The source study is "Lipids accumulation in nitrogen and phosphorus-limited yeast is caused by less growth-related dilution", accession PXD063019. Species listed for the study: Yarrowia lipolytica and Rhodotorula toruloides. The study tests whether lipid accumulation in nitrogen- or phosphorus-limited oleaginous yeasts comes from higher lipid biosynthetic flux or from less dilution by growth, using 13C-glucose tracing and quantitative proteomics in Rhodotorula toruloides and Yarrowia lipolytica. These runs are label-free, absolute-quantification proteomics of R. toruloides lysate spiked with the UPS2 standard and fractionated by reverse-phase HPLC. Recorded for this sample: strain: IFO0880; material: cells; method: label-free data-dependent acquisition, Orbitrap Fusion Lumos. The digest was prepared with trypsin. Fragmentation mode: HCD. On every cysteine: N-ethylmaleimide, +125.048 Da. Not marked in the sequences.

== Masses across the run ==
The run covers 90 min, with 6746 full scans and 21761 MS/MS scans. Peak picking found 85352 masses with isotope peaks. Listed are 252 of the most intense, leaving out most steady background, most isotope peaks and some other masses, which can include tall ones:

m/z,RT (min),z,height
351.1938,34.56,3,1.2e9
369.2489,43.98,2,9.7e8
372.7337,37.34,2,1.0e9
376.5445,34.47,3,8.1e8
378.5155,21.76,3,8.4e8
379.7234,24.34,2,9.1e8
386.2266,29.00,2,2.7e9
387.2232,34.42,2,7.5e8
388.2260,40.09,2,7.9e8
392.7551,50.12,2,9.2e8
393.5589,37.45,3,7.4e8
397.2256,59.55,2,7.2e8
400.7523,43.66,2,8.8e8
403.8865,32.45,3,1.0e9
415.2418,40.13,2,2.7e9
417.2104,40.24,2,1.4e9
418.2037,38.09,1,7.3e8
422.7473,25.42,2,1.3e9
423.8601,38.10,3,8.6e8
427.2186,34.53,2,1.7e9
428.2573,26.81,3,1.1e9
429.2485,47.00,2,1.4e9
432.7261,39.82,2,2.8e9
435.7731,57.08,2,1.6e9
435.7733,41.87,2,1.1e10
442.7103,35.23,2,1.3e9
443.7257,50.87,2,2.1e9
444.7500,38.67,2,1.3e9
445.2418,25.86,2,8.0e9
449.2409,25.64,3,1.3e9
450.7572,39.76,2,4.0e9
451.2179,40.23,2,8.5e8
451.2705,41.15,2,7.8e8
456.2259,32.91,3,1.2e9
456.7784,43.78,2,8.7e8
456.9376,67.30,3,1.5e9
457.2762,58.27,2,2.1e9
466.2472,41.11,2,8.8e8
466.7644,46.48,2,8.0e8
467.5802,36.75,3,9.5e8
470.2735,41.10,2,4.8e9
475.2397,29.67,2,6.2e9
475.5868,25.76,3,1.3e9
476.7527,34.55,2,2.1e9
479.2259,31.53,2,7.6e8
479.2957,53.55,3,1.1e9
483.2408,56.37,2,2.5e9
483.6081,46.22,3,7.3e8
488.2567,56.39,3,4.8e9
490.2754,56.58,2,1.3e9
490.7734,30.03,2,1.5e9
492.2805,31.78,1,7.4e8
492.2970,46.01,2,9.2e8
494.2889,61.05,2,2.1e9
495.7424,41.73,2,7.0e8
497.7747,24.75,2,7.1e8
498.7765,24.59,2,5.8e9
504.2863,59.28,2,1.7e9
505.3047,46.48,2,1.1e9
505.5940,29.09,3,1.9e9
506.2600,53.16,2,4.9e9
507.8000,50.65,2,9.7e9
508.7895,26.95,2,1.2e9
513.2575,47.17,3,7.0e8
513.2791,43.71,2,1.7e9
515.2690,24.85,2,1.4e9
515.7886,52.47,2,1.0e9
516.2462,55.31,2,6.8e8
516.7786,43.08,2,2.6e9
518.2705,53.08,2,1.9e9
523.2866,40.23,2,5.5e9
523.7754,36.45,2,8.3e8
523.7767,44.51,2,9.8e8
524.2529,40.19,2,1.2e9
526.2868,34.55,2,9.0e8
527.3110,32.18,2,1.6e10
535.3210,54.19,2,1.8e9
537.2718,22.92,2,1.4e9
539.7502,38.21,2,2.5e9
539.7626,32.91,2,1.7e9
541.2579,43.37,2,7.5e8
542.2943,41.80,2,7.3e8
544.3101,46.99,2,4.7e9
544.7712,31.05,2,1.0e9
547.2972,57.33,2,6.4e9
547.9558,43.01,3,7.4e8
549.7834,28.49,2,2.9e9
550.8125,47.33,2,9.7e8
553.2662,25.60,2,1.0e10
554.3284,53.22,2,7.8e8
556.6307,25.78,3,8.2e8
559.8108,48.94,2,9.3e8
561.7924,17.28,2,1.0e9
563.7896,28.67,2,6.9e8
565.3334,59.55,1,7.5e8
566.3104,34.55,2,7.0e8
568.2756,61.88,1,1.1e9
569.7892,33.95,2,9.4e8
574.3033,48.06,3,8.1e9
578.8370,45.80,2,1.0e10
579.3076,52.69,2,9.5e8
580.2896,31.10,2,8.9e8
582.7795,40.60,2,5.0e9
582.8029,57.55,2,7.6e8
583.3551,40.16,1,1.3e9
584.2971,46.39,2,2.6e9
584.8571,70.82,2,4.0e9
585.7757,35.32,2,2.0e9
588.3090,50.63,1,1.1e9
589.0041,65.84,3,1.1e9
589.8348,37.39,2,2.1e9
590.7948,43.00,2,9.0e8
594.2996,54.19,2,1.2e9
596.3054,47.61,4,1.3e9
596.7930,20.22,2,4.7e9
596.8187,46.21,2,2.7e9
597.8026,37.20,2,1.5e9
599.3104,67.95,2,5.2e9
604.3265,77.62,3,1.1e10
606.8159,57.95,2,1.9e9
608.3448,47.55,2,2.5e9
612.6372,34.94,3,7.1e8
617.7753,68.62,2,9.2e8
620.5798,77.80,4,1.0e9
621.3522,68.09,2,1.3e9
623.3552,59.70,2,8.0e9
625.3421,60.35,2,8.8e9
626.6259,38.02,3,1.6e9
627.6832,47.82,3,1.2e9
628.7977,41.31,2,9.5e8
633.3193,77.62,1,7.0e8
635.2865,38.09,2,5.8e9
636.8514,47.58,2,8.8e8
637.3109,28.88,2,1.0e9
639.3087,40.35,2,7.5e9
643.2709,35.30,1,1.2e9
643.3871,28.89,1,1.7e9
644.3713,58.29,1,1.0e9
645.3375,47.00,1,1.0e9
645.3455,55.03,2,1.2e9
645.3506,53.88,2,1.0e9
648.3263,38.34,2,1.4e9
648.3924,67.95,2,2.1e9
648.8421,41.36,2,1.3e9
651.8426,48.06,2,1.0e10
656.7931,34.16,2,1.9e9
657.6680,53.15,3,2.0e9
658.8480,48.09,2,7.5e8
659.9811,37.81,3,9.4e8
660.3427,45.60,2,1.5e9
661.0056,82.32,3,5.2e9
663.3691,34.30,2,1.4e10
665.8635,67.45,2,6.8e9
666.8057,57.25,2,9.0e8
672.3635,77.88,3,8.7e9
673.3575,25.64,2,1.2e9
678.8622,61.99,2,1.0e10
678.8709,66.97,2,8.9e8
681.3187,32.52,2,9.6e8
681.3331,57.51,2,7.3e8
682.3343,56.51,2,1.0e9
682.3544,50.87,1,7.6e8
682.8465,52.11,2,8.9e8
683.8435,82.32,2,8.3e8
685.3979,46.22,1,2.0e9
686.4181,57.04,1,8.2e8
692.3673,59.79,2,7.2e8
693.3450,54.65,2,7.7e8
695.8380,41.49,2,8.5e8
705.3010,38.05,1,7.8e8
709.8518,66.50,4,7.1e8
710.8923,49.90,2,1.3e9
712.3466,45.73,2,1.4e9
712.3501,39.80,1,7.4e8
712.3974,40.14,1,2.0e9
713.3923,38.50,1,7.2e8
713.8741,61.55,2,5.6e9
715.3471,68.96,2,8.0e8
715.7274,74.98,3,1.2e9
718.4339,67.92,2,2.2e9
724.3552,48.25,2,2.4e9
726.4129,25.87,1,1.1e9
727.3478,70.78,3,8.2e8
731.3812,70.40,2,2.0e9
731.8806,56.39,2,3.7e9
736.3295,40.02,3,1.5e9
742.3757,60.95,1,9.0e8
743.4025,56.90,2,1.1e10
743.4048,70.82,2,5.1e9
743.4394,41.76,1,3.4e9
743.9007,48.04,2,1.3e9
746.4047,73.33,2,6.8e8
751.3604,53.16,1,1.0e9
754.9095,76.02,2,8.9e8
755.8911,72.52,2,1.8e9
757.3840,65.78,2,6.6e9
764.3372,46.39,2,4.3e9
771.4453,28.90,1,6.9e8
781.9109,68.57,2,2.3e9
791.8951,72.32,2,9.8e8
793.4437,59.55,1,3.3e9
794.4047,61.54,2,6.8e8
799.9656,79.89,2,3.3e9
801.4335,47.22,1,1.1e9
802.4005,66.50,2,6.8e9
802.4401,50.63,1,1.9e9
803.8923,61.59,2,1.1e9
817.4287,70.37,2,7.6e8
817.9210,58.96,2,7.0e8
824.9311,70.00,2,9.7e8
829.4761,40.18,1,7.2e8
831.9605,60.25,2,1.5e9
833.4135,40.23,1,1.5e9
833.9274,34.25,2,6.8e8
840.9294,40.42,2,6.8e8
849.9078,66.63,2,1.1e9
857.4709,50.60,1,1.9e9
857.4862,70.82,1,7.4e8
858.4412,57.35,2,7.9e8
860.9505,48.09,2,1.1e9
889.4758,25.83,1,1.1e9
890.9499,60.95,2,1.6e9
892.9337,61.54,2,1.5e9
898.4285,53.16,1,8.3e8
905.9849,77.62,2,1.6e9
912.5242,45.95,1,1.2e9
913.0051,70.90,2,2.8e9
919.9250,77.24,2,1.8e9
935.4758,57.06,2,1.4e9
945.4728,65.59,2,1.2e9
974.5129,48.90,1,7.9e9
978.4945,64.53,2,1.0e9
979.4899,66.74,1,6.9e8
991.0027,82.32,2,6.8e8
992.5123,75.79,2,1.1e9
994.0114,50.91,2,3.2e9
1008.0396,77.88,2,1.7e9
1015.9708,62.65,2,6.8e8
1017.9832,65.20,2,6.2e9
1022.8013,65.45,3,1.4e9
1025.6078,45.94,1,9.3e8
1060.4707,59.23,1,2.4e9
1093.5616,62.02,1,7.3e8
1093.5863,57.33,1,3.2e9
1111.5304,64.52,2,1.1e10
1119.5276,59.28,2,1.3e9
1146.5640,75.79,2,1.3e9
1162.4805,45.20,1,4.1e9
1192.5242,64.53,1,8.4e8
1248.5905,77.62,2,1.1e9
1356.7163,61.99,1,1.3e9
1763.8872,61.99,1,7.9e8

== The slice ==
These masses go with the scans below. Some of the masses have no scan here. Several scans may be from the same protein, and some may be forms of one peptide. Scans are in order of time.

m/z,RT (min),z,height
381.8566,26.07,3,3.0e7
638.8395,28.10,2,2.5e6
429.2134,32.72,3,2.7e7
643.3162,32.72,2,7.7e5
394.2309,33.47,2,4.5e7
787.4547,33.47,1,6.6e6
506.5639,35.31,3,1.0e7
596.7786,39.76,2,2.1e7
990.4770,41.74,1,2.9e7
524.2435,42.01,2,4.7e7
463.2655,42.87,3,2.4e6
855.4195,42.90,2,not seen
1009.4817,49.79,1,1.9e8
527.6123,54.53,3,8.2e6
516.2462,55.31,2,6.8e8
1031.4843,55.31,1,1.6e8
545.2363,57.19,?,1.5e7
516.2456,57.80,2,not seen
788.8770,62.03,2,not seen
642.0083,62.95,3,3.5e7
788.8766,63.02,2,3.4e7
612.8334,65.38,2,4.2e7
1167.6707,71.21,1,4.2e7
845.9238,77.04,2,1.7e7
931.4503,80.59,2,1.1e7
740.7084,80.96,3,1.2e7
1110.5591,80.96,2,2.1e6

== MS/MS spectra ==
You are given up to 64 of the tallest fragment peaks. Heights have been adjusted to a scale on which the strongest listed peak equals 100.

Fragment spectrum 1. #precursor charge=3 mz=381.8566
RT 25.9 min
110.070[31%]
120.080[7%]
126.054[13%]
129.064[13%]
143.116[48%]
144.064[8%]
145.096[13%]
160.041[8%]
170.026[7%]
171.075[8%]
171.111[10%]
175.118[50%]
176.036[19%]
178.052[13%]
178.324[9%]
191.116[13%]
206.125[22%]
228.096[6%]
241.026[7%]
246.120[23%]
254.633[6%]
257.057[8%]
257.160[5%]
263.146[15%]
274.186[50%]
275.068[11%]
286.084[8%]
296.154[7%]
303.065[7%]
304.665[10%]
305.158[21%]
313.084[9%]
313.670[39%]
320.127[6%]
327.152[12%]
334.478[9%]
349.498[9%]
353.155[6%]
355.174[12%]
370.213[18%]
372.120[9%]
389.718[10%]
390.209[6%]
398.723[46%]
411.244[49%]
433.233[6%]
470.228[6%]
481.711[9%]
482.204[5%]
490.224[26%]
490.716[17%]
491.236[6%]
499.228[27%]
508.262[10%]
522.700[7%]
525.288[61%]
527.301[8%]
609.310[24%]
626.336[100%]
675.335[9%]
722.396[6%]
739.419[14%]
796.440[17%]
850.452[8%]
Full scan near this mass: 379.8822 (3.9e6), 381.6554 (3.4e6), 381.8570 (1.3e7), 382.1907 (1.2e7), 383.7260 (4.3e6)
Fragment ions: none made
First choice: no confident match

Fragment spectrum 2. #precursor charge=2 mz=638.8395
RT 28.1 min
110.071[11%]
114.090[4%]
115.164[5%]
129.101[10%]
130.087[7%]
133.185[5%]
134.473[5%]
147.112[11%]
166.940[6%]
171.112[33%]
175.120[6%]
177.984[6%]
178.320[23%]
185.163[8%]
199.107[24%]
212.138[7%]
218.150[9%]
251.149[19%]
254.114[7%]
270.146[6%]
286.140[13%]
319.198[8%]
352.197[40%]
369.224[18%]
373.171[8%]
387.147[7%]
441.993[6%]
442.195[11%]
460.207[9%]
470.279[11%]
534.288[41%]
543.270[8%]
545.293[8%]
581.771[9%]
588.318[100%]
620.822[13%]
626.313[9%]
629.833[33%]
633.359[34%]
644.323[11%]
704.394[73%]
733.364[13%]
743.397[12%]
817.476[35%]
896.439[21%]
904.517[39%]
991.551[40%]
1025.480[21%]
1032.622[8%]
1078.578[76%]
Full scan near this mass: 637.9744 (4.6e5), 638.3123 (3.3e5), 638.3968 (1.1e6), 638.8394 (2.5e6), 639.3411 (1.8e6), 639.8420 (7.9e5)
Fragment ions: y1+ +K = 147.11 | y2+ +A = 218.15 | y3+ +T = 319.20 | y5+ +SQ = 534.29 | y6+ +V = 633.36 | y7+ +A = 704.39 | y8+ +L = 817.48 | y9+ +S = 904.52 | y10+ +S = 991.55 | y11+ +S = 1078.58 | y12++ +P = 588.32 | b2+ +TP = 199.11 | b3+ +S = 286.14 | b4+ +S = 373.17 | b5+ +S = 460.21 | b7+ +LA = 644.32 | b8+ +V = 743.40 | y1-H2O+ = 129.10 | y1-NH3+ = 130.09 | b5-H2O+ = 442.20 | b7-H2O+ = 626.31 | a2+ = 171.11 | p-H2O++ = 629.83
First choice: TPSSSLAVSQTAK
Confidence in the match: 99%
Source protein: Proteophosphoglycan ppg4 (AAT19DRAFT_8665, A0A2T0AHV2)

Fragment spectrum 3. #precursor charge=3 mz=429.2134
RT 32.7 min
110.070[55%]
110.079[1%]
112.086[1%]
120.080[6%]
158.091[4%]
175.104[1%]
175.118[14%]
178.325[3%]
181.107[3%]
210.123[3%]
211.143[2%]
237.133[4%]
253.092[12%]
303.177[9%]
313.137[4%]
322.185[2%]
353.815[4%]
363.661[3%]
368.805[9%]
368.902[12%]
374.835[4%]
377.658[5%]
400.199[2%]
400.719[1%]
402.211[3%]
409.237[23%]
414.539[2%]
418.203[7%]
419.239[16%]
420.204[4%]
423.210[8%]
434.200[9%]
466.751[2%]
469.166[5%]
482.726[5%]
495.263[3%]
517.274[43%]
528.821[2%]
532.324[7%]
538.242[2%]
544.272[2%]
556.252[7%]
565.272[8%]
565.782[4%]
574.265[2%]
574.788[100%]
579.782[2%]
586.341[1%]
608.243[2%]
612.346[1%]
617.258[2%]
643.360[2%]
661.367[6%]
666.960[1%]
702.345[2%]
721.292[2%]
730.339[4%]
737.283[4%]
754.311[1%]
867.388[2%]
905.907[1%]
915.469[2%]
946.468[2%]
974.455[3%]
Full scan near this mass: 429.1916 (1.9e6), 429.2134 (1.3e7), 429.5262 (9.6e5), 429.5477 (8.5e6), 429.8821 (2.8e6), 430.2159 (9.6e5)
Fragment ions: y1+ +R = 175.12 | y2+ +F = 322.19 | y3+ +P = 419.24 | y3++ = 210.12 | y4+ +L = 532.32 | y5+ +E = 661.37 | y6++ +R = 409.24 | y7++ +D = 466.75 | y8++ +T = 517.27 | y9++ +D = 574.79 | b2+ +HD = 253.09 | b4+ +TD = 469.17 | b5++ +R = 313.14 | b6+ +E = 754.31 | b6++ = 377.66 | b7+ +L = 867.39 | b7++ = 434.20 | b8++ +P = 482.73 | y1-NH3+ = 158.09 | y3-NH3+ = 402.21 | y5-H2O+ = 643.36 | y6-NH3++ = 400.72 | y7-NH3+ = 915.47 | y9-H2O++ = 565.78 | b5-NH3+ = 608.24 | b6-NH3+ = 737.28 | p-H2O+++ = 423.21 | int(LP) = 211.14 | immonium H = 110.07 | immonium R-NH3 = 112.09 | immonium F = 120.08
First choice: HDTDRELPFR
Confidence in the match: 99%
Source protein: Xaa-Pro dipeptidase (Rt10032_c05g2527, A0A511KDQ5)
Apparently also in the isolation window: VHYSSM[+15.9949]FDAGR, charge 3, m/z 429.19; its peaks: b2+ = 237.13 | y3+ = 303.18 | b3+ = 400.20 | y4+ = 418.20 | y5+ = 565.27 | b5+ = 574.27 | b6+ = 721.29

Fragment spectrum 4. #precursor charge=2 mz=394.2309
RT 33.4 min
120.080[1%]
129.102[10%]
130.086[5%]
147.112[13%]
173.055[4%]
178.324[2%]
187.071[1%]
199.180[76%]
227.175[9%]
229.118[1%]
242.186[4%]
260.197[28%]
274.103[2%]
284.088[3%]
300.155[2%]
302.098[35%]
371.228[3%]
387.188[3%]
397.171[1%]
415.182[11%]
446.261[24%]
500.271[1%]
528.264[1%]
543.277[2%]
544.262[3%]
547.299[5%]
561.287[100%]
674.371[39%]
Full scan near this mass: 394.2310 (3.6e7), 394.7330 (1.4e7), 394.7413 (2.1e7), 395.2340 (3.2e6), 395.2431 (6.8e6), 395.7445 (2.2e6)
Fragment ions: y1+ +K = 147.11 | y2+ +I = 260.20 | y4+ +GE = 446.26 | y5+ +D = 561.29 | y6+ +I = 674.37 | b2+ +LI = 227.18 | b5+ +DGE = 528.26 | y1-H2O+ = 129.10 | y1-NH3+ = 130.09 | y2-H2O+ = 242.19 | y3-H2O+ = 371.23 | y5-H2O+ = 543.28 | y5-NH3+ = 544.26 | a2+ = 199.18 | a5+ = 500.27 | int(DG) = 173.06 | int(GE) = 187.07 | int(ID) = 229.12 | int(DGE-H2O) = 284.09 | int(GEI) = 300.16 | int(DGE) = 302.10 | int(IDGE) = 415.18
First choice: LIDGEIK
Confidence in the match: 99%
Source protein: Thioredoxin (Rt10032_c08g3645, A0A511KGX9)

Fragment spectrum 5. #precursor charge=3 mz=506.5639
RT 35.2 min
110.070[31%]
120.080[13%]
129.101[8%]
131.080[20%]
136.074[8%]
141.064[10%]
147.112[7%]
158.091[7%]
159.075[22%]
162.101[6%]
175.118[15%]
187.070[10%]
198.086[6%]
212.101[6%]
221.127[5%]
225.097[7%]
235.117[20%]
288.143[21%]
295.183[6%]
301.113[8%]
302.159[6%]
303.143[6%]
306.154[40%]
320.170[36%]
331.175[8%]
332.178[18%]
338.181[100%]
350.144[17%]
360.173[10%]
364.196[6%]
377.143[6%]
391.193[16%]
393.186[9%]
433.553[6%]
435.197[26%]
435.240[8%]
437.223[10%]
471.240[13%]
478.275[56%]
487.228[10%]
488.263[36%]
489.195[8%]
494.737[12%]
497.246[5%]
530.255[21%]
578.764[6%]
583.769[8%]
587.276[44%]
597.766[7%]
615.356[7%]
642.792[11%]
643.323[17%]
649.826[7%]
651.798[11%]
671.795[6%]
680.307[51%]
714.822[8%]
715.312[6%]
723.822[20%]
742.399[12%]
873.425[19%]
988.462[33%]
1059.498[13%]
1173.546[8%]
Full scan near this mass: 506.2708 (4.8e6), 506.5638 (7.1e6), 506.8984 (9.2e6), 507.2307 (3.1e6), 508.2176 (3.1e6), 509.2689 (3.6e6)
Fragment ions: y2+ +HF = 303.14 | y4+ +PS = 487.23 | y5+ +R = 643.32 | y6+ +V = 742.40 | y7+ +M = 873.43 | y7++ = 437.22 | y8+ +D = 988.46 | y8++ = 494.74 | y9+ +A = 1059.50 | y9++ = 530.26 | y10+ +N = 1173.55 | y10++ = 587.28 | y11++ +E = 651.80 | y12++ +G = 680.31 | y13++ +S = 723.82 | b2+ +AS = 159.08 | y10-NH3++ = 578.76 | y11-H2O++ = 642.79 | y12-NH3++ = 671.80 | y13-H2O++ = 714.82 | y13-NH3++ = 715.31 | b2-H2O+ = 141.06 | b3-H2O+ = 198.09 | a2+ = 131.08 | int(GE) = 187.07 | int(SH) = 225.10 | int(GEN) = 301.11 | immonium H = 110.07 | immonium F = 120.08
First choice: ASGENADMVRPSHF
Confidence in the match: 99%
Source protein: Thioredoxin (Rt10032_c08g3645, A0A511KGX9)

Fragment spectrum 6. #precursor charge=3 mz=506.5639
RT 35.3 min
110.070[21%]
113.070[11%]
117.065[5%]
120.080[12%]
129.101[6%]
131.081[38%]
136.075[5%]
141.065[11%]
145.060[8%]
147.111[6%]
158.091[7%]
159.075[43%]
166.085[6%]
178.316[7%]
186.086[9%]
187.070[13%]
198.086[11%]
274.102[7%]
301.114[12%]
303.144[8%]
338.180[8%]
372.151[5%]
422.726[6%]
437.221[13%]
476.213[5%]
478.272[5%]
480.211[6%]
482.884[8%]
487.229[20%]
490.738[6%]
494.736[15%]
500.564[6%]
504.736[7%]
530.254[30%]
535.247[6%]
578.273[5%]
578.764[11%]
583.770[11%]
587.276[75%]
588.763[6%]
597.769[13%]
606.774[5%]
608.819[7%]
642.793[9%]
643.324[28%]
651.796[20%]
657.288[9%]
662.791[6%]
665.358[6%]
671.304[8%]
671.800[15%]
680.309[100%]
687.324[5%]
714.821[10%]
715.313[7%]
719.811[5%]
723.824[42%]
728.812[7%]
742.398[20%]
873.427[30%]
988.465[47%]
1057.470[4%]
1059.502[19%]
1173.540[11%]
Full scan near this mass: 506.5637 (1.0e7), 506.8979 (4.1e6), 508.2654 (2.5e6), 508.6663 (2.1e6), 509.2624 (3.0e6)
The same precursor as scan 5 and at about the same time. The peaks in common include that scan's y8++, y9+, y9++, y10+, y10++, y11++, y12++ and y13++.
Fragment ions: y1+ +F = 166.09 | y2+ +H = 303.14 | y4+ +PS = 487.23 | y5+ +R = 643.32 | y6+ +V = 742.40 | y7++ +M = 437.22 | y8+ +D = 988.47 | y8++ = 494.74 | y9+ +A = 1059.50 | y9++ = 530.25 | y10+ +N = 1173.54 | y10++ = 587.28 | y11++ +E = 651.80 | y12++ +G = 680.31 | y13++ +S = 723.82 | y13+++ = 482.88 | b2+ +AS = 159.08 | y10-H2O++ = 578.27 | y10-NH3++ = 578.76 | y11-H2O++ = 642.79 | y12-H2O++ = 671.30 | y12-NH3++ = 671.80 | y13-H2O++ = 714.82 | y13-NH3++ = 715.31 | b2-H2O+ = 141.07 | b3-H2O+ = 198.09 | a2+ = 131.08 | p-H2O+++ = 500.56 | int(SG-CO) = 117.07 | int(SG) = 145.06 | int(NA-CO) = 158.09 | int(NA) = 186.09 | int(GE) = 187.07 | int(SGE) = 274.10 | int(GEN) = 301.11 | int(GENA) = 372.15 | immonium H = 110.07 | immonium F = 120.08
First choice: ASGENADMVRPSHF
Confidence in the match: 99%
Source protein: Thioredoxin (Rt10032_c08g3645, A0A511KGX9)

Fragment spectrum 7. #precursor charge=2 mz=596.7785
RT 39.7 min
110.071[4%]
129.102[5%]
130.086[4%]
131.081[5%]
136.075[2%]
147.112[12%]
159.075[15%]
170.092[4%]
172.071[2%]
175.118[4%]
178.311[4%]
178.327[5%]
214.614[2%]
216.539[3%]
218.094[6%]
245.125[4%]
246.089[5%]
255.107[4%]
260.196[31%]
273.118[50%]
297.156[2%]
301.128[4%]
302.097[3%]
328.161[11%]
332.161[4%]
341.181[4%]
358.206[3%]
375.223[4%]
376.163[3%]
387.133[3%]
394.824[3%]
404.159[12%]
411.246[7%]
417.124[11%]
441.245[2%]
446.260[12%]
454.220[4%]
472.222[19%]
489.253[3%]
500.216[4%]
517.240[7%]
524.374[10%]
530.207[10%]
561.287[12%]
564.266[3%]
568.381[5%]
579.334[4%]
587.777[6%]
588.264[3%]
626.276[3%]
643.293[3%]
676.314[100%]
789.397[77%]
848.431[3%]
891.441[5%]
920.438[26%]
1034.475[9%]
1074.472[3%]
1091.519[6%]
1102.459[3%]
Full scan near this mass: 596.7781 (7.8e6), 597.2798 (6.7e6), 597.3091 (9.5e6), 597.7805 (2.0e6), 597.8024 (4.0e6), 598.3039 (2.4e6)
Fragment ions: none made
First choice: no confident match

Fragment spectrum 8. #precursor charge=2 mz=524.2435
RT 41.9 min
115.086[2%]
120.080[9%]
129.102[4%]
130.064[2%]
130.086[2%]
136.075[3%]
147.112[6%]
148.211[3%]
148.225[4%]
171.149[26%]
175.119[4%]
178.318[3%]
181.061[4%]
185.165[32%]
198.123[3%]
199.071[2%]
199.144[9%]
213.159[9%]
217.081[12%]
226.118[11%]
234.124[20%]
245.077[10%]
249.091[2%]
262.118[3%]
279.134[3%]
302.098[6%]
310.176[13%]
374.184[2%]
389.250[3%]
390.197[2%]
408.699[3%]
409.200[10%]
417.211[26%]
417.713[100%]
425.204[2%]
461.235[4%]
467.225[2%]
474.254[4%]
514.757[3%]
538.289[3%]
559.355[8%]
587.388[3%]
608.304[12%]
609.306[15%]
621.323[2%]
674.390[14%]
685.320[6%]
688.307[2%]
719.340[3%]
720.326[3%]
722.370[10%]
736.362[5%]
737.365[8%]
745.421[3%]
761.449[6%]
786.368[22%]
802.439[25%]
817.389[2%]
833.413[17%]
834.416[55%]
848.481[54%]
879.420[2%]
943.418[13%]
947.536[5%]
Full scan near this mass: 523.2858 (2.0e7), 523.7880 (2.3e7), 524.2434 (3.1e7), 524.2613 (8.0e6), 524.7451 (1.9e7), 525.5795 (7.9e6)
Fragment ions: y1+ +K = 147.11 | y2+ +Y = 310.18 | y3+ +D = 425.20 | y4+ +L = 538.29 | y5+ +M[+15.9949] = 685.32 | y6+ +T = 786.37 | y7++ +F = 467.23 | b2+ +NF = 262.12 | y1-H2O+ = 129.10 | y1-NH3+ = 130.09 | y5-CH4SO+ = 621.32 | y6-CH4SO+ = 722.37 | a2+ = 234.12 | immonium F = 120.08 | immonium Y = 136.08
First choice: NFTM[+15.9949]LDYK
Confidence in the match: 90%
Source protein: Elongation factor 1-gamma 1 (FGENESH: predicted gene_11.40, A0A0K3CL51)

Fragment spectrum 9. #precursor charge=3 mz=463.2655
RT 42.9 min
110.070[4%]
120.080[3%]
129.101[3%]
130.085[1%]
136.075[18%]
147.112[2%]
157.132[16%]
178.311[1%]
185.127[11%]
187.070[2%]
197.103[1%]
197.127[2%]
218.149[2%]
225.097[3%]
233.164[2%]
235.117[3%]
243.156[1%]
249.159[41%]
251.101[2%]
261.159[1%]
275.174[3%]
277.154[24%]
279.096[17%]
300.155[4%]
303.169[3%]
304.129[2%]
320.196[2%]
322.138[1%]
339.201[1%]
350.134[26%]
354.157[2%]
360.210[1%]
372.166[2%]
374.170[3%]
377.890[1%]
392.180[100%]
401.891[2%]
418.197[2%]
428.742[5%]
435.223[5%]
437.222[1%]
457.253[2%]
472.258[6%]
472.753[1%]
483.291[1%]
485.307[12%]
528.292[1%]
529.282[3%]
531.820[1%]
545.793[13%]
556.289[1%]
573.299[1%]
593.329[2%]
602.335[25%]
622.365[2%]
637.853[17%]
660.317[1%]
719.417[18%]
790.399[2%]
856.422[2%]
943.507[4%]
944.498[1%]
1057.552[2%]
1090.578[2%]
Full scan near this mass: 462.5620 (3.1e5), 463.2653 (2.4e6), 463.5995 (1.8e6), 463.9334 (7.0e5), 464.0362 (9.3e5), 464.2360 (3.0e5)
Fragment ions: y1+ +K = 147.11 | y2+ +A = 218.15 | y5+ +PGL = 485.31 | y5++ = 243.16 | y6+ +H = 622.37 | y7+ +P = 719.42 | y7++ = 360.21 | y8++ +H = 428.74 | y9+ +S = 943.51 | y9++ = 472.26 | y10+ +F = 1090.58 | y10++ = 545.79 | y11++ +L = 602.34 | y11+++ = 401.89 | y12++ +A = 637.85 | b2+ +LA = 185.13 | b10+ = 1057.55 | b10++ = 529.28 | y1-H2O+ = 129.10 | y1-NH3+ = 130.09 | y6-NH3++ = 303.17 | y11-H2O++ = 593.33 | a2+ = 157.13 | int(PGLA) = 339.20 | int(FSH-H2O) = 354.16 | int(FSH) = 372.17 | immonium H = 110.07 | immonium F = 120.08
First choice: LALFSHPHPGLAK
Confidence in the match: 99%
Source protein: Putative microtubule-associated protein (FGENESH: predicted gene_9.470, A0A0K3CJZ6)

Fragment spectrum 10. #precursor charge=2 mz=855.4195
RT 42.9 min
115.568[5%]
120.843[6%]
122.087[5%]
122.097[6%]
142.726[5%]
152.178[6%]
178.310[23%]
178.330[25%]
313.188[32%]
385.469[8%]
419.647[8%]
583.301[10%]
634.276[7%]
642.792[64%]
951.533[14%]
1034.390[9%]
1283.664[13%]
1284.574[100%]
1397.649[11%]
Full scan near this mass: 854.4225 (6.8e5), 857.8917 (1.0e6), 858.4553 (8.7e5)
Fragment ions: y6+ = 634.28 | y12+ = 1284.57 | y12++ = 642.79 | y13+ +L = 1397.65 | b3+ +ALQ = 313.19
First choice: ALQLPPQEQADGEGEK
Confidence in the match: 60%
Source protein: VLRF1 domain-containing protein (FGENESH: predicted gene_16.80, A0A0K3CQB2), if the peptide is right

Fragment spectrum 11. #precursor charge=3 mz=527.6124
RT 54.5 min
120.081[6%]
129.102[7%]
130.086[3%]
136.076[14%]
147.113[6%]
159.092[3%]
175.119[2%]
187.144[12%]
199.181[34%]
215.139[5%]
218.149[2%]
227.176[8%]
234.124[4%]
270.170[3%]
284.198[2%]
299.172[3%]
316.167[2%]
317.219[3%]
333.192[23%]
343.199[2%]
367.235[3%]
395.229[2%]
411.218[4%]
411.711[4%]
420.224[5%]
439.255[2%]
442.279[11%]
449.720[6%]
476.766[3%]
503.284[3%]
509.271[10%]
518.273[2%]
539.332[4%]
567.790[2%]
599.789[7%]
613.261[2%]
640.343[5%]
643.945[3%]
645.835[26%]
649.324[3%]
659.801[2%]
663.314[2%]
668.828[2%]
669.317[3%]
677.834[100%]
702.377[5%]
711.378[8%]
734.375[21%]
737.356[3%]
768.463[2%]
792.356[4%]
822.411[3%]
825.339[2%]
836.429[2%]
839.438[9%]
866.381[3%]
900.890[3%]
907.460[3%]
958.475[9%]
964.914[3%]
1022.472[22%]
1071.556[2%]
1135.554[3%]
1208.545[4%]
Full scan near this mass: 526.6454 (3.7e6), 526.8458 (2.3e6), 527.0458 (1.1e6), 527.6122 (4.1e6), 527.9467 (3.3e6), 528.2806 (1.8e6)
Fragment ions: y1+ +K = 147.11 | y2+ +W = 333.19 | y9++ = 599.79 | y10++ +V = 649.32 | y11++ +G = 677.83 | y12++ +I = 734.38 | b2+ +II = 227.18 | b3+ +G = 284.20 | y1-H2O+ = 129.10 | y1-NH3+ = 130.09 | y2-NH3+ = 316.17 | y9-CH4SO++ = 567.79 | y11-CH4SO++ = 645.84 | y11-H2O++ = 668.83 | y11-NH3++ = 669.32 | y12-CH4SO++ = 702.38 | a2+ = 199.18 | immonium Y = 136.08 | immonium W = 159.09
First choice: IIGVYM[+15.9949]IRGNDWK
Confidence in the match: 99%
Source protein: Elongation factor 1-gamma 1 (FGENESH: predicted gene_11.40, A0A0K3CL51)

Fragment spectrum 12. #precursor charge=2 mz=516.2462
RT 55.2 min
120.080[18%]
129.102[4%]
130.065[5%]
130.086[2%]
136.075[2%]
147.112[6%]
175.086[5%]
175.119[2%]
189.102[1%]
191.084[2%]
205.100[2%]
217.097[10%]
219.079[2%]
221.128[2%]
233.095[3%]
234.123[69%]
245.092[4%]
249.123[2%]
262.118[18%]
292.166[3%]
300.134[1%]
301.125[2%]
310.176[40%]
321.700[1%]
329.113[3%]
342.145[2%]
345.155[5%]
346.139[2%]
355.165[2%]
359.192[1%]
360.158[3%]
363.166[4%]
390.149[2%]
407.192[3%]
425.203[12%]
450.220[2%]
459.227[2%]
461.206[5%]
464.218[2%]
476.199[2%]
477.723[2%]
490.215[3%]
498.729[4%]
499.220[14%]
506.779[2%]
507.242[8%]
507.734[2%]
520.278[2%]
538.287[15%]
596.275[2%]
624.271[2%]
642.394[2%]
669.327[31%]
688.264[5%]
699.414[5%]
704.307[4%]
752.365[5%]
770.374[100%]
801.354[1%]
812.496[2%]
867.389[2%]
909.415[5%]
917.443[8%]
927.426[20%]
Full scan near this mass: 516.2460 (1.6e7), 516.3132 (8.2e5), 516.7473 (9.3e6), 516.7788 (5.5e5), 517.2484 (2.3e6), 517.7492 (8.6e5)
Compared with scan 8, the neutral mass is about 15.99 Da lighter. Recurring here: scan 8's b2+, y1+, y2+, y3+ and y4+. Shifted by that mass, divided by the ion's charge: that scan's y5+ to 669.33, y6+ to 770.37, y7++ to 459.23.
Fragment ions: y1+ +K = 147.11 | y2+ +Y = 310.18 | y3+ +D = 425.20 | y4+ +L = 538.29 | y5+ +M = 669.33 | y6+ +T = 770.37 | y7+ +F = 917.44 | y7++ = 459.23 | b2+ +NF = 262.12 | b3+ +T = 363.17 | y1-H2O+ = 129.10 | y1-NH3+ = 130.09 | y2-H2O+ = 292.17 | y3-H2O+ = 407.19 | y4-H2O+ = 520.28 | y6-H2O+ = 752.37 | y7-H2O++ = 450.22 | b2-NH3+ = 245.09 | b3-H2O+ = 345.16 | b3-NH3+ = 346.14 | b4-H2O+ = 476.20 | b6-H2O+ = 704.31 | a2+ = 234.12 | p-H2O++ = 507.24 | p-NH3++ = 507.73 | int(TM-CO) = 205.10 | int(FT-CO) = 221.13 | int(TM) = 233.10 | int(FT) = 249.12 | int(MLD) = 360.16 | int(TMLD) = 461.21 | immonium F = 120.08 | immonium Y = 136.08
First choice: NFTMLDYK
Confidence in the match: 99%
Source protein: Elongation factor 1-gamma 1 (FGENESH: predicted gene_11.40, A0A0K3CL51)

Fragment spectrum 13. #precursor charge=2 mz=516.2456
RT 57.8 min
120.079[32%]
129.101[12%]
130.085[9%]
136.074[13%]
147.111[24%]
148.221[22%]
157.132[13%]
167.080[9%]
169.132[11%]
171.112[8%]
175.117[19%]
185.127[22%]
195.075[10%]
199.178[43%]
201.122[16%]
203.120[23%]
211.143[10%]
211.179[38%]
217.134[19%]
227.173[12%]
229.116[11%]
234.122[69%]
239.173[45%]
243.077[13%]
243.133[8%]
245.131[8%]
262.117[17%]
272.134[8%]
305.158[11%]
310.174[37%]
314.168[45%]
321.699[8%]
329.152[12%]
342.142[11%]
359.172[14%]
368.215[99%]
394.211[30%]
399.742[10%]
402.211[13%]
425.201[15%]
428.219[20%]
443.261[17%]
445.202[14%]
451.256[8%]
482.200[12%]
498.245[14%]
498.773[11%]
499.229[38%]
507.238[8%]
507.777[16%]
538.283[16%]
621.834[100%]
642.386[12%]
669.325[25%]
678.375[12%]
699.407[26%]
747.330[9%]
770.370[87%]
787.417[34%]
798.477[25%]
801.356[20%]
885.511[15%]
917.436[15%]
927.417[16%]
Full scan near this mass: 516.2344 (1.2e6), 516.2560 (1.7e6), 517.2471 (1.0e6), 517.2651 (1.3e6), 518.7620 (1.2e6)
The same precursor as scan 12, but 3 min later. The peaks in common include that scan's b2+, y1+, y2+, y3+, y4+, y5+, y6+ and y7+.
Fragment ions: y1+ +K = 147.11 | y2+ +Y = 310.17 | y3+ +D = 425.20 | y4+ +L = 538.28 | y5+ +M = 669.33 | y6+ +T = 770.37 | y7+ +F = 917.44 | b2+ +NF = 262.12 | y1-H2O+ = 129.10 | y1-NH3+ = 130.09 | a2+ = 234.12 | p-H2O++ = 507.24 | immonium F = 120.08 | immonium Y = 136.07
First choice: NFTMLDYK
Confidence in the match: 99%
Source protein: Elongation factor 1-gamma 1 (FGENESH: predicted gene_11.40, A0A0K3CL51)

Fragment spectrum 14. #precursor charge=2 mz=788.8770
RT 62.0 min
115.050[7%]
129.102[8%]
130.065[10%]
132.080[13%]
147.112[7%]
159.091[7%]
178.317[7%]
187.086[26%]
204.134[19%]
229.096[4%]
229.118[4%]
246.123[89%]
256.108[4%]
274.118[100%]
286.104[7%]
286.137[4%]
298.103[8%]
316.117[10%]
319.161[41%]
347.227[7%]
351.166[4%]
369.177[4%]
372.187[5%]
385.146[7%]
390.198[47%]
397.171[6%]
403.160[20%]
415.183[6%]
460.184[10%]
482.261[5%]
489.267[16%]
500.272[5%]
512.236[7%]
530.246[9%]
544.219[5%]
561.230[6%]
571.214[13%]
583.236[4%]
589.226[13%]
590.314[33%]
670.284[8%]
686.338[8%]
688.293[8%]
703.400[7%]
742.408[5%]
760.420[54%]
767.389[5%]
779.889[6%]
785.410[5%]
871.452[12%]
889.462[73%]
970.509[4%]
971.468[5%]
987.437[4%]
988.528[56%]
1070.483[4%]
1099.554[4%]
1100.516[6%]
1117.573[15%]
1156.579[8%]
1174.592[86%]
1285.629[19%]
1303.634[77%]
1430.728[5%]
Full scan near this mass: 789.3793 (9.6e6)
Fragment ions: y1+ +K = 147.11 | y2+ +G = 204.13 | y3+ +D = 319.16 | y4+ +A = 390.20 | y5+ +V = 489.27 | y6+ +T = 590.31 | y7+ +L = 703.40 | y8+ +G = 760.42 | y9+ +E = 889.46 | y10+ +V = 988.53 | y11+ +E = 1117.57 | y12+ +G = 1174.59 | y13+ +E = 1303.63 | b2+ +SW = 274.12 | b3+ +E = 403.16 | b4+ +G = 460.18 | b5+ +E = 589.23 | b6+ +V = 688.29 | b9+ +EGL = 987.44 | y1-H2O+ = 129.10 | y4-H2O+ = 372.19 | y8-H2O+ = 742.41 | y9-H2O+ = 871.45 | y11-H2O+ = 1099.55 | y12-H2O+ = 1156.58 | y13-H2O+ = 1285.63 | b2-H2O+ = 256.11 | b3-H2O+ = 385.15 | b5-H2O+ = 571.21 | b6-H2O+ = 670.28 | b10-H2O+ = 1070.48 | a2+ = 246.12 | a5+ = 561.23 | int(EV) = 229.12 | int(GEV) = 286.14 | int(EGEV) = 415.18 | immonium W = 159.09
First choice: SWEGEVEGLTVADGK
Confidence in the match: 99%
Source protein: Elongation factor 1-gamma 1 (FGENESH: predicted gene_11.40, A0A0K3CL51)

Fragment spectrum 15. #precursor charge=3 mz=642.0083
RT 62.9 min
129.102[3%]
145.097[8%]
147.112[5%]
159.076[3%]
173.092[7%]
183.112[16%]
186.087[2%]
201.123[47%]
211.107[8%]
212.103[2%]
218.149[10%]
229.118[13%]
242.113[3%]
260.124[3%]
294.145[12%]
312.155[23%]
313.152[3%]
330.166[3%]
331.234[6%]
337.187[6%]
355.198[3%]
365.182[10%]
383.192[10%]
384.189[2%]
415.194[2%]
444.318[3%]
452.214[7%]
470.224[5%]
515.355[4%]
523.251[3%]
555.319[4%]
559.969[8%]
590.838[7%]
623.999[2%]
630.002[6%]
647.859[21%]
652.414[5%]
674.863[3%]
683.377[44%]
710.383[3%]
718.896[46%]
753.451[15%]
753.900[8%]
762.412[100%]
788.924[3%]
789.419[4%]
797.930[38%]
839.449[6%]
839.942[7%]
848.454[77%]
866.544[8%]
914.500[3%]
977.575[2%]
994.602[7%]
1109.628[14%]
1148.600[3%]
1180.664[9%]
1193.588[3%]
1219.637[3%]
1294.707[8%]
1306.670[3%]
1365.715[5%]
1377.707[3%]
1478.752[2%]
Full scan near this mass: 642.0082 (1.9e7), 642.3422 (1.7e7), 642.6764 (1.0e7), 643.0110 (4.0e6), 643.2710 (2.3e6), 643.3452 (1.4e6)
Fragment ions: y1+ +K = 147.11 | y2+ +A = 218.15 | y3+ +L = 331.23 | y4+ +L = 444.32 | y5+ +A = 515.36 | y6+ +H = 652.41 | y8+ +IT = 866.54 | y9+ +Q = 994.60 | y10+ +D = 1109.63 | y10++ = 555.32 | y11+ +A = 1180.66 | y11++ = 590.84 | y12+ +N = 1294.71 | y12++ = 647.86 | y13++ +A = 683.38 | y14++ +A = 718.90 | y15++ +S = 762.41 | y16++ +A = 797.93 | y17++ +T = 848.45 | b2+ +EV = 229.12 | b3+ +T = 330.17 | y1-H2O+ = 129.10 | y9-NH3+ = 977.58 | y13-NH3++ = 674.86 | y14-NH3++ = 710.38 | y15-NH3++ = 753.90 | y16-H2O++ = 788.92 | y16-NH3++ = 789.42 | y17-H2O++ = 839.45 | y17-NH3++ = 839.94 | b2-H2O+ = 211.11 | b3-H2O+ = 312.16 | b4-H2O+ = 383.19 | b5-H2O+ = 470.22 | a2+ = 201.12 | int(TA-CO) = 145.10 | int(AS) = 159.08 | int(TA) = 173.09 | int(AN) = 186.09 | int(TAS-H2O) = 242.11 | int(TAS) = 260.12
First choice: EVTASAANADQITHALLAK
Confidence in the match: 99%
Source protein: Putative microtubule-associated protein (FGENESH: predicted gene_9.470, A0A0K3CJZ6)

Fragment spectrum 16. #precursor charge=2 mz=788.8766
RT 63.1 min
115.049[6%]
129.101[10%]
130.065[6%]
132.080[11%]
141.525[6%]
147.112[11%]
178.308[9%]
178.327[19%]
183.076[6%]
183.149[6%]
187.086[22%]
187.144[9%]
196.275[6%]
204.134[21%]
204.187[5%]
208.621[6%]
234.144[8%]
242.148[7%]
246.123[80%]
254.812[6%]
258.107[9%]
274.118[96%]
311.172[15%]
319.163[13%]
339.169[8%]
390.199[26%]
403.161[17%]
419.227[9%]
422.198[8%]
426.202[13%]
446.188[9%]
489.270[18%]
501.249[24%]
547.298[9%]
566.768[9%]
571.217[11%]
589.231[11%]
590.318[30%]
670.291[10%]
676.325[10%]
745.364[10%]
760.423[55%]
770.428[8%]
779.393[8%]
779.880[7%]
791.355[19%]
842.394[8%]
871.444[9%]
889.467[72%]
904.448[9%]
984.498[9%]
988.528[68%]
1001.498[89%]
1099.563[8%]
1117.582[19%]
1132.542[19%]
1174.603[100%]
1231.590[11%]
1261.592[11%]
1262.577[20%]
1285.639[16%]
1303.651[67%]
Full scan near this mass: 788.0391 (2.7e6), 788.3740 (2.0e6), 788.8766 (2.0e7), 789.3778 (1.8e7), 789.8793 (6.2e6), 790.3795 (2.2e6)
Same precursor as scan 14. Shared peaks include that scan's y5+, y6+, y8+, y9+, y10+, y11+, y12+ and y13+.
Fragment ions: y1+ +K = 147.11 | y2+ +G = 204.13 | y3+ +D = 319.16 | y4+ +A = 390.20 | y5+ +V = 489.27 | y6+ +T = 590.32 | y8+ +GL = 760.42 | y9+ +E = 889.47 | y10+ +V = 988.53 | y11+ +E = 1117.58 | y12+ +G = 1174.60 | y13+ +E = 1303.65 | y14++ +W = 745.36 | b2+ +SW = 274.12 | b3+ +E = 403.16 | b5+ +GE = 589.23 | y1-H2O+ = 129.10 | y9-H2O+ = 871.44 | y11-H2O+ = 1099.56 | y13-H2O+ = 1285.64 | b5-H2O+ = 571.22 | b6-H2O+ = 670.29 | a2+ = 246.12 | p-H2O++ = 779.88
First choice: SWEGEVEGLTVADGK
Confidence in the match: 99%
Source protein: Elongation factor 1-gamma 1 (FGENESH: predicted gene_11.40, A0A0K3CL51)

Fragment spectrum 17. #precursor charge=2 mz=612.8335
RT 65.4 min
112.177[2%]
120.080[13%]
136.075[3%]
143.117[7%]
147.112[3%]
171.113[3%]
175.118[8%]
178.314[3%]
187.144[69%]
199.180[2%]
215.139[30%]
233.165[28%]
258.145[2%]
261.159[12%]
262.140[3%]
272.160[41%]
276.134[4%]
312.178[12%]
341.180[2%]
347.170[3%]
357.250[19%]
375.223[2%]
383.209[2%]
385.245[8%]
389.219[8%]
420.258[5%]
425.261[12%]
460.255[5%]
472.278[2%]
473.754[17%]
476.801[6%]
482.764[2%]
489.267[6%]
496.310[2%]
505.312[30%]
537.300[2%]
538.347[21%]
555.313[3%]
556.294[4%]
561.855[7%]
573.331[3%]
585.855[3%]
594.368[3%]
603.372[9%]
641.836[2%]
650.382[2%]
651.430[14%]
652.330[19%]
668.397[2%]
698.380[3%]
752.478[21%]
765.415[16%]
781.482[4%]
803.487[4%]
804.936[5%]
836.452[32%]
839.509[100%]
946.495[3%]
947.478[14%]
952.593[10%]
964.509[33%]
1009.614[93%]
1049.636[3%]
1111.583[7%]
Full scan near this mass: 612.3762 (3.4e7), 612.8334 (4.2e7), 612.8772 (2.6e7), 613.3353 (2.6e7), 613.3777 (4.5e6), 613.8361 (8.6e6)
Fragment ions: y1+ +K = 147.11 | y2+ +D = 262.14 | y3+ +L = 375.22 | y4+ +N = 489.27 | y5+ +Y = 652.33 | y6+ +I = 765.42 | y6++ = 383.21 | y7+ +A = 836.45 | y8+ +Q = 964.51 | y8++ = 482.76 | y9+ +F = 1111.58 | y9++ = 556.29 | b2+ +LF = 261.16 | b3+ +Q = 389.22 | b4+ +A = 460.26 | y8-NH3+ = 947.48 | y8-H2O++ = 473.75 | b8-NH3+ = 946.50 | a2+ = 233.17 | int(FQA) = 347.17 | immonium F = 120.08 | immonium Y = 136.08
First choice: LFQAIYNLDK
Confidence in the match: 99%
Source protein: a variant or close relative of Thioredoxin (Rt10032_c08g3645, A0A511KGX9)
Apparently also in the isolation window: TLGISTILIHR, charge 2, m/z 612.38; its peaks: y1+ = 175.12 | b2+ = 215.14 | b3+ = 272.16 | y2+ = 312.18 | b4+ = 385.25 | y3+ = 425.26 | b5+ = 472.28 | y4+ = 538.35 | y5+ = 651.43 | y6+ = 752.48 | y7+ = 839.51 | y8+ = 952.59 | y9+ = 1009.61 | b10+ = 1049.64

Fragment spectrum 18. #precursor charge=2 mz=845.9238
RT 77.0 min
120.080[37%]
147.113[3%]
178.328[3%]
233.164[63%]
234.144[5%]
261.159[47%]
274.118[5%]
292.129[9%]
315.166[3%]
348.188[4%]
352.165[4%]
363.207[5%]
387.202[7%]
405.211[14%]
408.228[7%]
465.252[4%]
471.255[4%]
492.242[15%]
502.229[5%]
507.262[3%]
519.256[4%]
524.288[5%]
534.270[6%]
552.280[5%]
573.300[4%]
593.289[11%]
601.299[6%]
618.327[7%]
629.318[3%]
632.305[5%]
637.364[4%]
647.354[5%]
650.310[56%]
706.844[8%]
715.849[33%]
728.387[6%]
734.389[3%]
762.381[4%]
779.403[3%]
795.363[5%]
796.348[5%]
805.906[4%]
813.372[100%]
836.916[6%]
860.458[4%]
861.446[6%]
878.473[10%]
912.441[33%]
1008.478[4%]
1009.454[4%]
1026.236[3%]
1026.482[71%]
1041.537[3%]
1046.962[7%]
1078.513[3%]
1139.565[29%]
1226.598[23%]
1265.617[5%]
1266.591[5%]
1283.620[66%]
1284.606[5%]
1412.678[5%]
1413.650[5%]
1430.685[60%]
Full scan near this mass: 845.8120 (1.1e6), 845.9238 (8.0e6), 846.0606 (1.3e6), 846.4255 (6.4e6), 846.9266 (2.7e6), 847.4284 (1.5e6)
Fragment ions: y1+ +K = 147.11 | y2+ +S = 234.14 | y3+ +N = 348.19 | y4+ +G = 405.21 | y5+ +S = 492.24 | y6+ +T = 593.29 | y7+ +G = 650.31 | y8+ +Y = 813.37 | y9+ +V = 912.44 | y10+ +N = 1026.48 | y11+ +L = 1139.57 | y12+ +S = 1226.60 | y13+ +G = 1283.62 | y14+ +F = 1430.69 | y14++ = 715.85 | b2+ +FL = 261.16 | b3+ +F = 408.23 | b4+ +G = 465.25 | b5+ +S = 552.28 | b7+ +LN = 779.40 | b8+ +V = 878.47 | b9+ +Y = 1041.54 | y4-H2O+ = 387.20 | y7-H2O+ = 632.31 | y8-H2O+ = 795.36 | y8-NH3+ = 796.35 | y10-H2O+ = 1008.48 | y10-NH3+ = 1009.45 | y13-H2O+ = 1265.62 | y13-NH3+ = 1266.59 | y14-H2O+ = 1412.68 | y14-NH3+ = 1413.65 | y14-H2O++ = 706.84 | b5-H2O+ = 534.27 | b6-H2O+ = 647.35 | b7-NH3+ = 762.38 | b8-H2O+ = 860.46 | b8-NH3+ = 861.45 | a2+ = 233.16 | a5+ = 524.29 | p-H2O++ = 836.92 | int(FGS-H2O) = 274.12 | int(FGS) = 292.13 | int(SLN) = 315.17 | immonium F = 120.08
First choice: FLFGSLNVYGTSGNSK
Confidence in the match: 99%
Source protein: Elongation factor 1-gamma 1 (FGENESH: predicted gene_11.40, A0A0K3CL51)

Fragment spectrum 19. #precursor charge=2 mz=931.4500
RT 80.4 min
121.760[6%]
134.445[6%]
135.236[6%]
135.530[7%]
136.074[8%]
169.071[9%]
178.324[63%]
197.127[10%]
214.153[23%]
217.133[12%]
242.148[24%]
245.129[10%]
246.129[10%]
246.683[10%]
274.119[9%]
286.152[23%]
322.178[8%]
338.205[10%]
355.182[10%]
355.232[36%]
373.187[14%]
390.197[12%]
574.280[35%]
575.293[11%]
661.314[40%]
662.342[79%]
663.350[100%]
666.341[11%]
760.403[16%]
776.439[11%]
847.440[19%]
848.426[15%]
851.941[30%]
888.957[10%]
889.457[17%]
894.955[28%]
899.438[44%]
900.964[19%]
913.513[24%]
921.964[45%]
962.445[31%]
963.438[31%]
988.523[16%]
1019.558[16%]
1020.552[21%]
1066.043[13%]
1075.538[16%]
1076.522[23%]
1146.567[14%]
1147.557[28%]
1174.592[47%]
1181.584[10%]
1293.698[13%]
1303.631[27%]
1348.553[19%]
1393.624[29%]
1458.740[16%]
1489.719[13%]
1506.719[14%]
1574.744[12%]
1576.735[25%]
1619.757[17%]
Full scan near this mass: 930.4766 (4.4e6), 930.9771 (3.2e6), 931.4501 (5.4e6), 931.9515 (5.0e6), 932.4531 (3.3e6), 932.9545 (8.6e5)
Against scan 14, the neutral mass is about 285.15 Da heavier. The peaks in common include scan 14's y4+, y9+, y10+, y12+ and y13+.
Fragment ions: y4+ = 390.20 | y9+ = 889.46 | y10+ +V = 988.52 | y12+ +GE = 1174.59 | y13+ +E = 1303.63 | y14+ +W = 1489.72 | y15+ +S = 1576.74 | b2+ +VW = 286.15 | b3+ +S = 373.19 | b3-H2O+ = 355.18
First choice: VWSWEGEVEGLTVADGK
Confidence in the match: 90%
Source protein: Elongation factor 1-gamma 1 (FGENESH: predicted gene_11.40, A0A0K3CL51)

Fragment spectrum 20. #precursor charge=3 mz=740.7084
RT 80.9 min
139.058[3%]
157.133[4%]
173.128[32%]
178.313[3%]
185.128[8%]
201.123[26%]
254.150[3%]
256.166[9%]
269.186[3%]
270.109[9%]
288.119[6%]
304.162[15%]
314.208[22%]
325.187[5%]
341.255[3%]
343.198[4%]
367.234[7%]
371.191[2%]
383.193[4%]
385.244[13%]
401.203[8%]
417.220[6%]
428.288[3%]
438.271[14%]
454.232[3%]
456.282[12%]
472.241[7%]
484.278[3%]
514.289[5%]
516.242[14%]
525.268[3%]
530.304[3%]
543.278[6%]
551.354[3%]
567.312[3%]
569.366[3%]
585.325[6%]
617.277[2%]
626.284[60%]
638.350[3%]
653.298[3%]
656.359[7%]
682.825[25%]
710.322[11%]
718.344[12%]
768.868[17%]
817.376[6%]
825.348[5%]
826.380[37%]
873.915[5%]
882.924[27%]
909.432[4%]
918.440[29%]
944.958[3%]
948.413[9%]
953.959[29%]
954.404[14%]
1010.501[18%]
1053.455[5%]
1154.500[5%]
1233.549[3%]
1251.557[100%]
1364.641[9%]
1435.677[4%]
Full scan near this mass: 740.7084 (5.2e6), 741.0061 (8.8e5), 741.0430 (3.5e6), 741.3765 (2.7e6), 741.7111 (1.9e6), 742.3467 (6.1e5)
Fragment ions: y2+ +ER = 304.16 | y4+ +PD = 516.24 | y5+ +H = 653.30 | y6+ +G = 710.32 | y7+ +D = 825.35 | y9+ +VE = 1053.46 | y10+ +T = 1154.50 | y11+ +P = 1251.56 | y11++ = 626.28 | y12+ +L = 1364.64 | y12++ = 682.83 | y13+ +A = 1435.68 | y13++ = 718.34 | y14++ +T = 768.87 | y15++ +D = 826.38 | y16++ +L = 882.92 | y17++ +A = 918.44 | y18++ +A = 953.96 | y19++ +L = 1010.50 | b2+ +SI = 201.12 | b3+ +L = 314.21 | b4+ +A = 385.24 | b5+ +A = 456.28 | b6+ +L = 569.37 | y11-H2O+ = 1233.55 | y11-H2O++ = 617.28 | y15-H2O++ = 817.38 | y16-H2O++ = 873.92 | y17-H2O++ = 909.43 | y18-H2O++ = 944.96 | b4-H2O+ = 367.23 | b5-H2O+ = 438.27 | b6-H2O+ = 551.35 | a2+ = 173.13 | a5+ = 428.29 | int(LA-CO) = 157.13 | int(LA) = 185.13 | int(LAA) = 256.17 | int(DTA-H2O) = 270.11 | int(DTA) = 288.12 | int(AALD) = 371.19 | int(ALDT) = 401.20
First choice: SILAALDTALPTVEDGHPDER
Confidence in the match: 99%
Source protein: BY PROTMAP: gi|647402938|emb|CDR49126.1| RHTO0S23e01178g1_1 [Rhodosporidium toruloides] (FGENESH: predicted gene_1.48, A0A0K3C6B6)

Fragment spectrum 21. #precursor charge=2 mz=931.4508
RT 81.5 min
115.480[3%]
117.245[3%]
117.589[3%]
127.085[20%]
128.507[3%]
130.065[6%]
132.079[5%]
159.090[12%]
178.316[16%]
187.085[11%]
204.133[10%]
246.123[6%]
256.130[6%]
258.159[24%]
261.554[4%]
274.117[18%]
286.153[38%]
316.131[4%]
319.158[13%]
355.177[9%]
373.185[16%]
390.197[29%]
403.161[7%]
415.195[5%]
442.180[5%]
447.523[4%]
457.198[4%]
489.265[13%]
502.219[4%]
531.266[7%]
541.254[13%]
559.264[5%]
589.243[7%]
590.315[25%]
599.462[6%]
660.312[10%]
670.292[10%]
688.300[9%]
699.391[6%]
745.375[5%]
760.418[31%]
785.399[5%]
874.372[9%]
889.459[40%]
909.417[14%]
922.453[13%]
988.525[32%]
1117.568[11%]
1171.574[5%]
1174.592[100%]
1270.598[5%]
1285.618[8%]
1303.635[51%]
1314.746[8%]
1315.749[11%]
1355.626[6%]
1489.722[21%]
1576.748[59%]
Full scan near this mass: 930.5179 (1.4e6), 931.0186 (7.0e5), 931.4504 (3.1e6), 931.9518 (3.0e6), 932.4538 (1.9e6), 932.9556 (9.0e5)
Same precursor as scan 19. Shared peaks include scan 19's b3+, y4+, y9+, y10+, y12+, y13+, y14+ and y15+.
Fragment ions: y2+ +GK = 204.13 | y3+ +D = 319.16 | y4+ +A = 390.20 | y5+ +V = 489.27 | y6+ +T = 590.32 | y8+ +GL = 760.42 | y9+ +E = 889.46 | y10+ +V = 988.53 | y11+ +E = 1117.57 | y12+ +G = 1174.59 | y13+ +E = 1303.64 | y14+ +W = 1489.72 | y15+ +S = 1576.75 | b2+ +VW = 286.15 | b3+ +S = 373.19 | b4+ +W = 559.26 | b5+ +E = 688.30 | b7+ +GE = 874.37 | y13-H2O+ = 1285.62 | b3-H2O+ = 355.18 | b4-H2O+ = 541.25 | b5-H2O+ = 670.29 | b12-H2O+ = 1355.63 | a2+ = 258.16 | a4+ = 531.27 | a5+ = 660.31 | p-H2O++ = 922.45 | int(WS-CO) = 246.12 | int(WS) = 274.12 | int(SWE) = 403.16 | immonium W = 159.09
First choice: VWSWEGEVEGLTVADGK
Confidence in the match: 99%
Source protein: Elongation factor 1-gamma 1 (FGENESH: predicted gene_11.40, A0A0K3CL51)

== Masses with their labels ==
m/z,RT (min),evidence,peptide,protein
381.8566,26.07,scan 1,unknown,-
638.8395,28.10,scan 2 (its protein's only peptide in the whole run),TPSSSLAVSQTAK,Proteophosphoglycan ppg4 (A0A2T0AHV2) (rests on one peptide)
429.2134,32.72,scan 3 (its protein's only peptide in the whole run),HDTDRELPFR,Xaa-Pro dipeptidase (A0A511KDQ5) (rests on one peptide)
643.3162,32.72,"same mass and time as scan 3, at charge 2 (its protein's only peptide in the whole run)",HDTDRELPFR,Xaa-Pro dipeptidase (A0A511KDQ5) (rests on one peptide)
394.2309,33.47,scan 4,LIDGEIK,Thioredoxin (A0A511KGX9)
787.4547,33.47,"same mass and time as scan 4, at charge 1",LIDGEIK,Thioredoxin (A0A511KGX9)
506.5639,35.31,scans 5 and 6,ASGENADMVRPSHF,Thioredoxin (A0A511KGX9)
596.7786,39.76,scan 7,unknown,-
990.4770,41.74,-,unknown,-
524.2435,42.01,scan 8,NFTM[+15.9949]LDYK,Elongation factor 1-gamma 1 (A0A0K3CL51)
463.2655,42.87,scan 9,LALFSHPHPGLAK,Putative microtubule-associated protein (A0A0K3CJZ6)
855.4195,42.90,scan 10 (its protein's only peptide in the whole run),ALQLPPQEQADGEGEK (uncertain),"VLRF1 domain-containing protein (A0A0K3CQB2), if the peptide is right (rests on one peptide)"
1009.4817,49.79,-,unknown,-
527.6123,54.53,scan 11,IIGVYM[+15.9949]IRGNDWK,Elongation factor 1-gamma 1 (A0A0K3CL51)
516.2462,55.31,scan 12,NFTMLDYK,Elongation factor 1-gamma 1 (A0A0K3CL51)
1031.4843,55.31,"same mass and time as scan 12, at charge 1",NFTMLDYK,Elongation factor 1-gamma 1 (A0A0K3CL51)
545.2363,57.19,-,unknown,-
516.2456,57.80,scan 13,NFTMLDYK,Elongation factor 1-gamma 1 (A0A0K3CL51)
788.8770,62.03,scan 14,SWEGEVEGLTVADGK,Elongation factor 1-gamma 1 (A0A0K3CL51)
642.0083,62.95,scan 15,EVTASAANADQITHALLAK,Putative microtubule-associated protein (A0A0K3CJZ6)
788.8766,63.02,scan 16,SWEGEVEGLTVADGK,Elongation factor 1-gamma 1 (A0A0K3CL51)
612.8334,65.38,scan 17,LFQAIYNLDK,a variant or close relative of Thioredoxin (A0A511KGX9)
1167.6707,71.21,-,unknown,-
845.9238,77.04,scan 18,FLFGSLNVYGTSGNSK,Elongation factor 1-gamma 1 (A0A0K3CL51)
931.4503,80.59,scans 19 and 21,VWSWEGEVEGLTVADGK,Elongation factor 1-gamma 1 (A0A0K3CL51)
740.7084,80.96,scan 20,SILAALDTALPTVEDGHPDER,BY PROTMAP: gi|647402938|emb|CDR49126.1| RHTO0S23e01178g1_1 [Rhodosporidium toruloides] (A0A0K3C6B6)
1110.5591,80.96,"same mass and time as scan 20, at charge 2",SILAALDTALPTVEDGHPDER,BY PROTMAP: gi|647402938|emb|CDR49126.1| RHTO0S23e01178g1_1 [Rhodosporidium toruloides] (A0A0K3C6B6)

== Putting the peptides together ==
- Scans 4, 5, 6 and 17: 3 peptides of Thioredoxin (Rt10032_c08g3645, A0A511KGX9) or of its close relatives.
- Scans 8, 11, 12, 13, 14, 16, 18, 19 and 21: 5 peptides of Elongation factor 1-gamma 1 (FGENESH: predicted gene_11.40, A0A0K3CL51). These scans cover residues 332-360, 373-380 and 389-405 of its 408 residues.
- Scans 9 and 15: 2 peptides of Putative microtubule-associated protein (FGENESH: predicted gene_9.470, A0A0K3CJZ6). These scans cover residues 29-41 and 103-121 of its 1046 residues.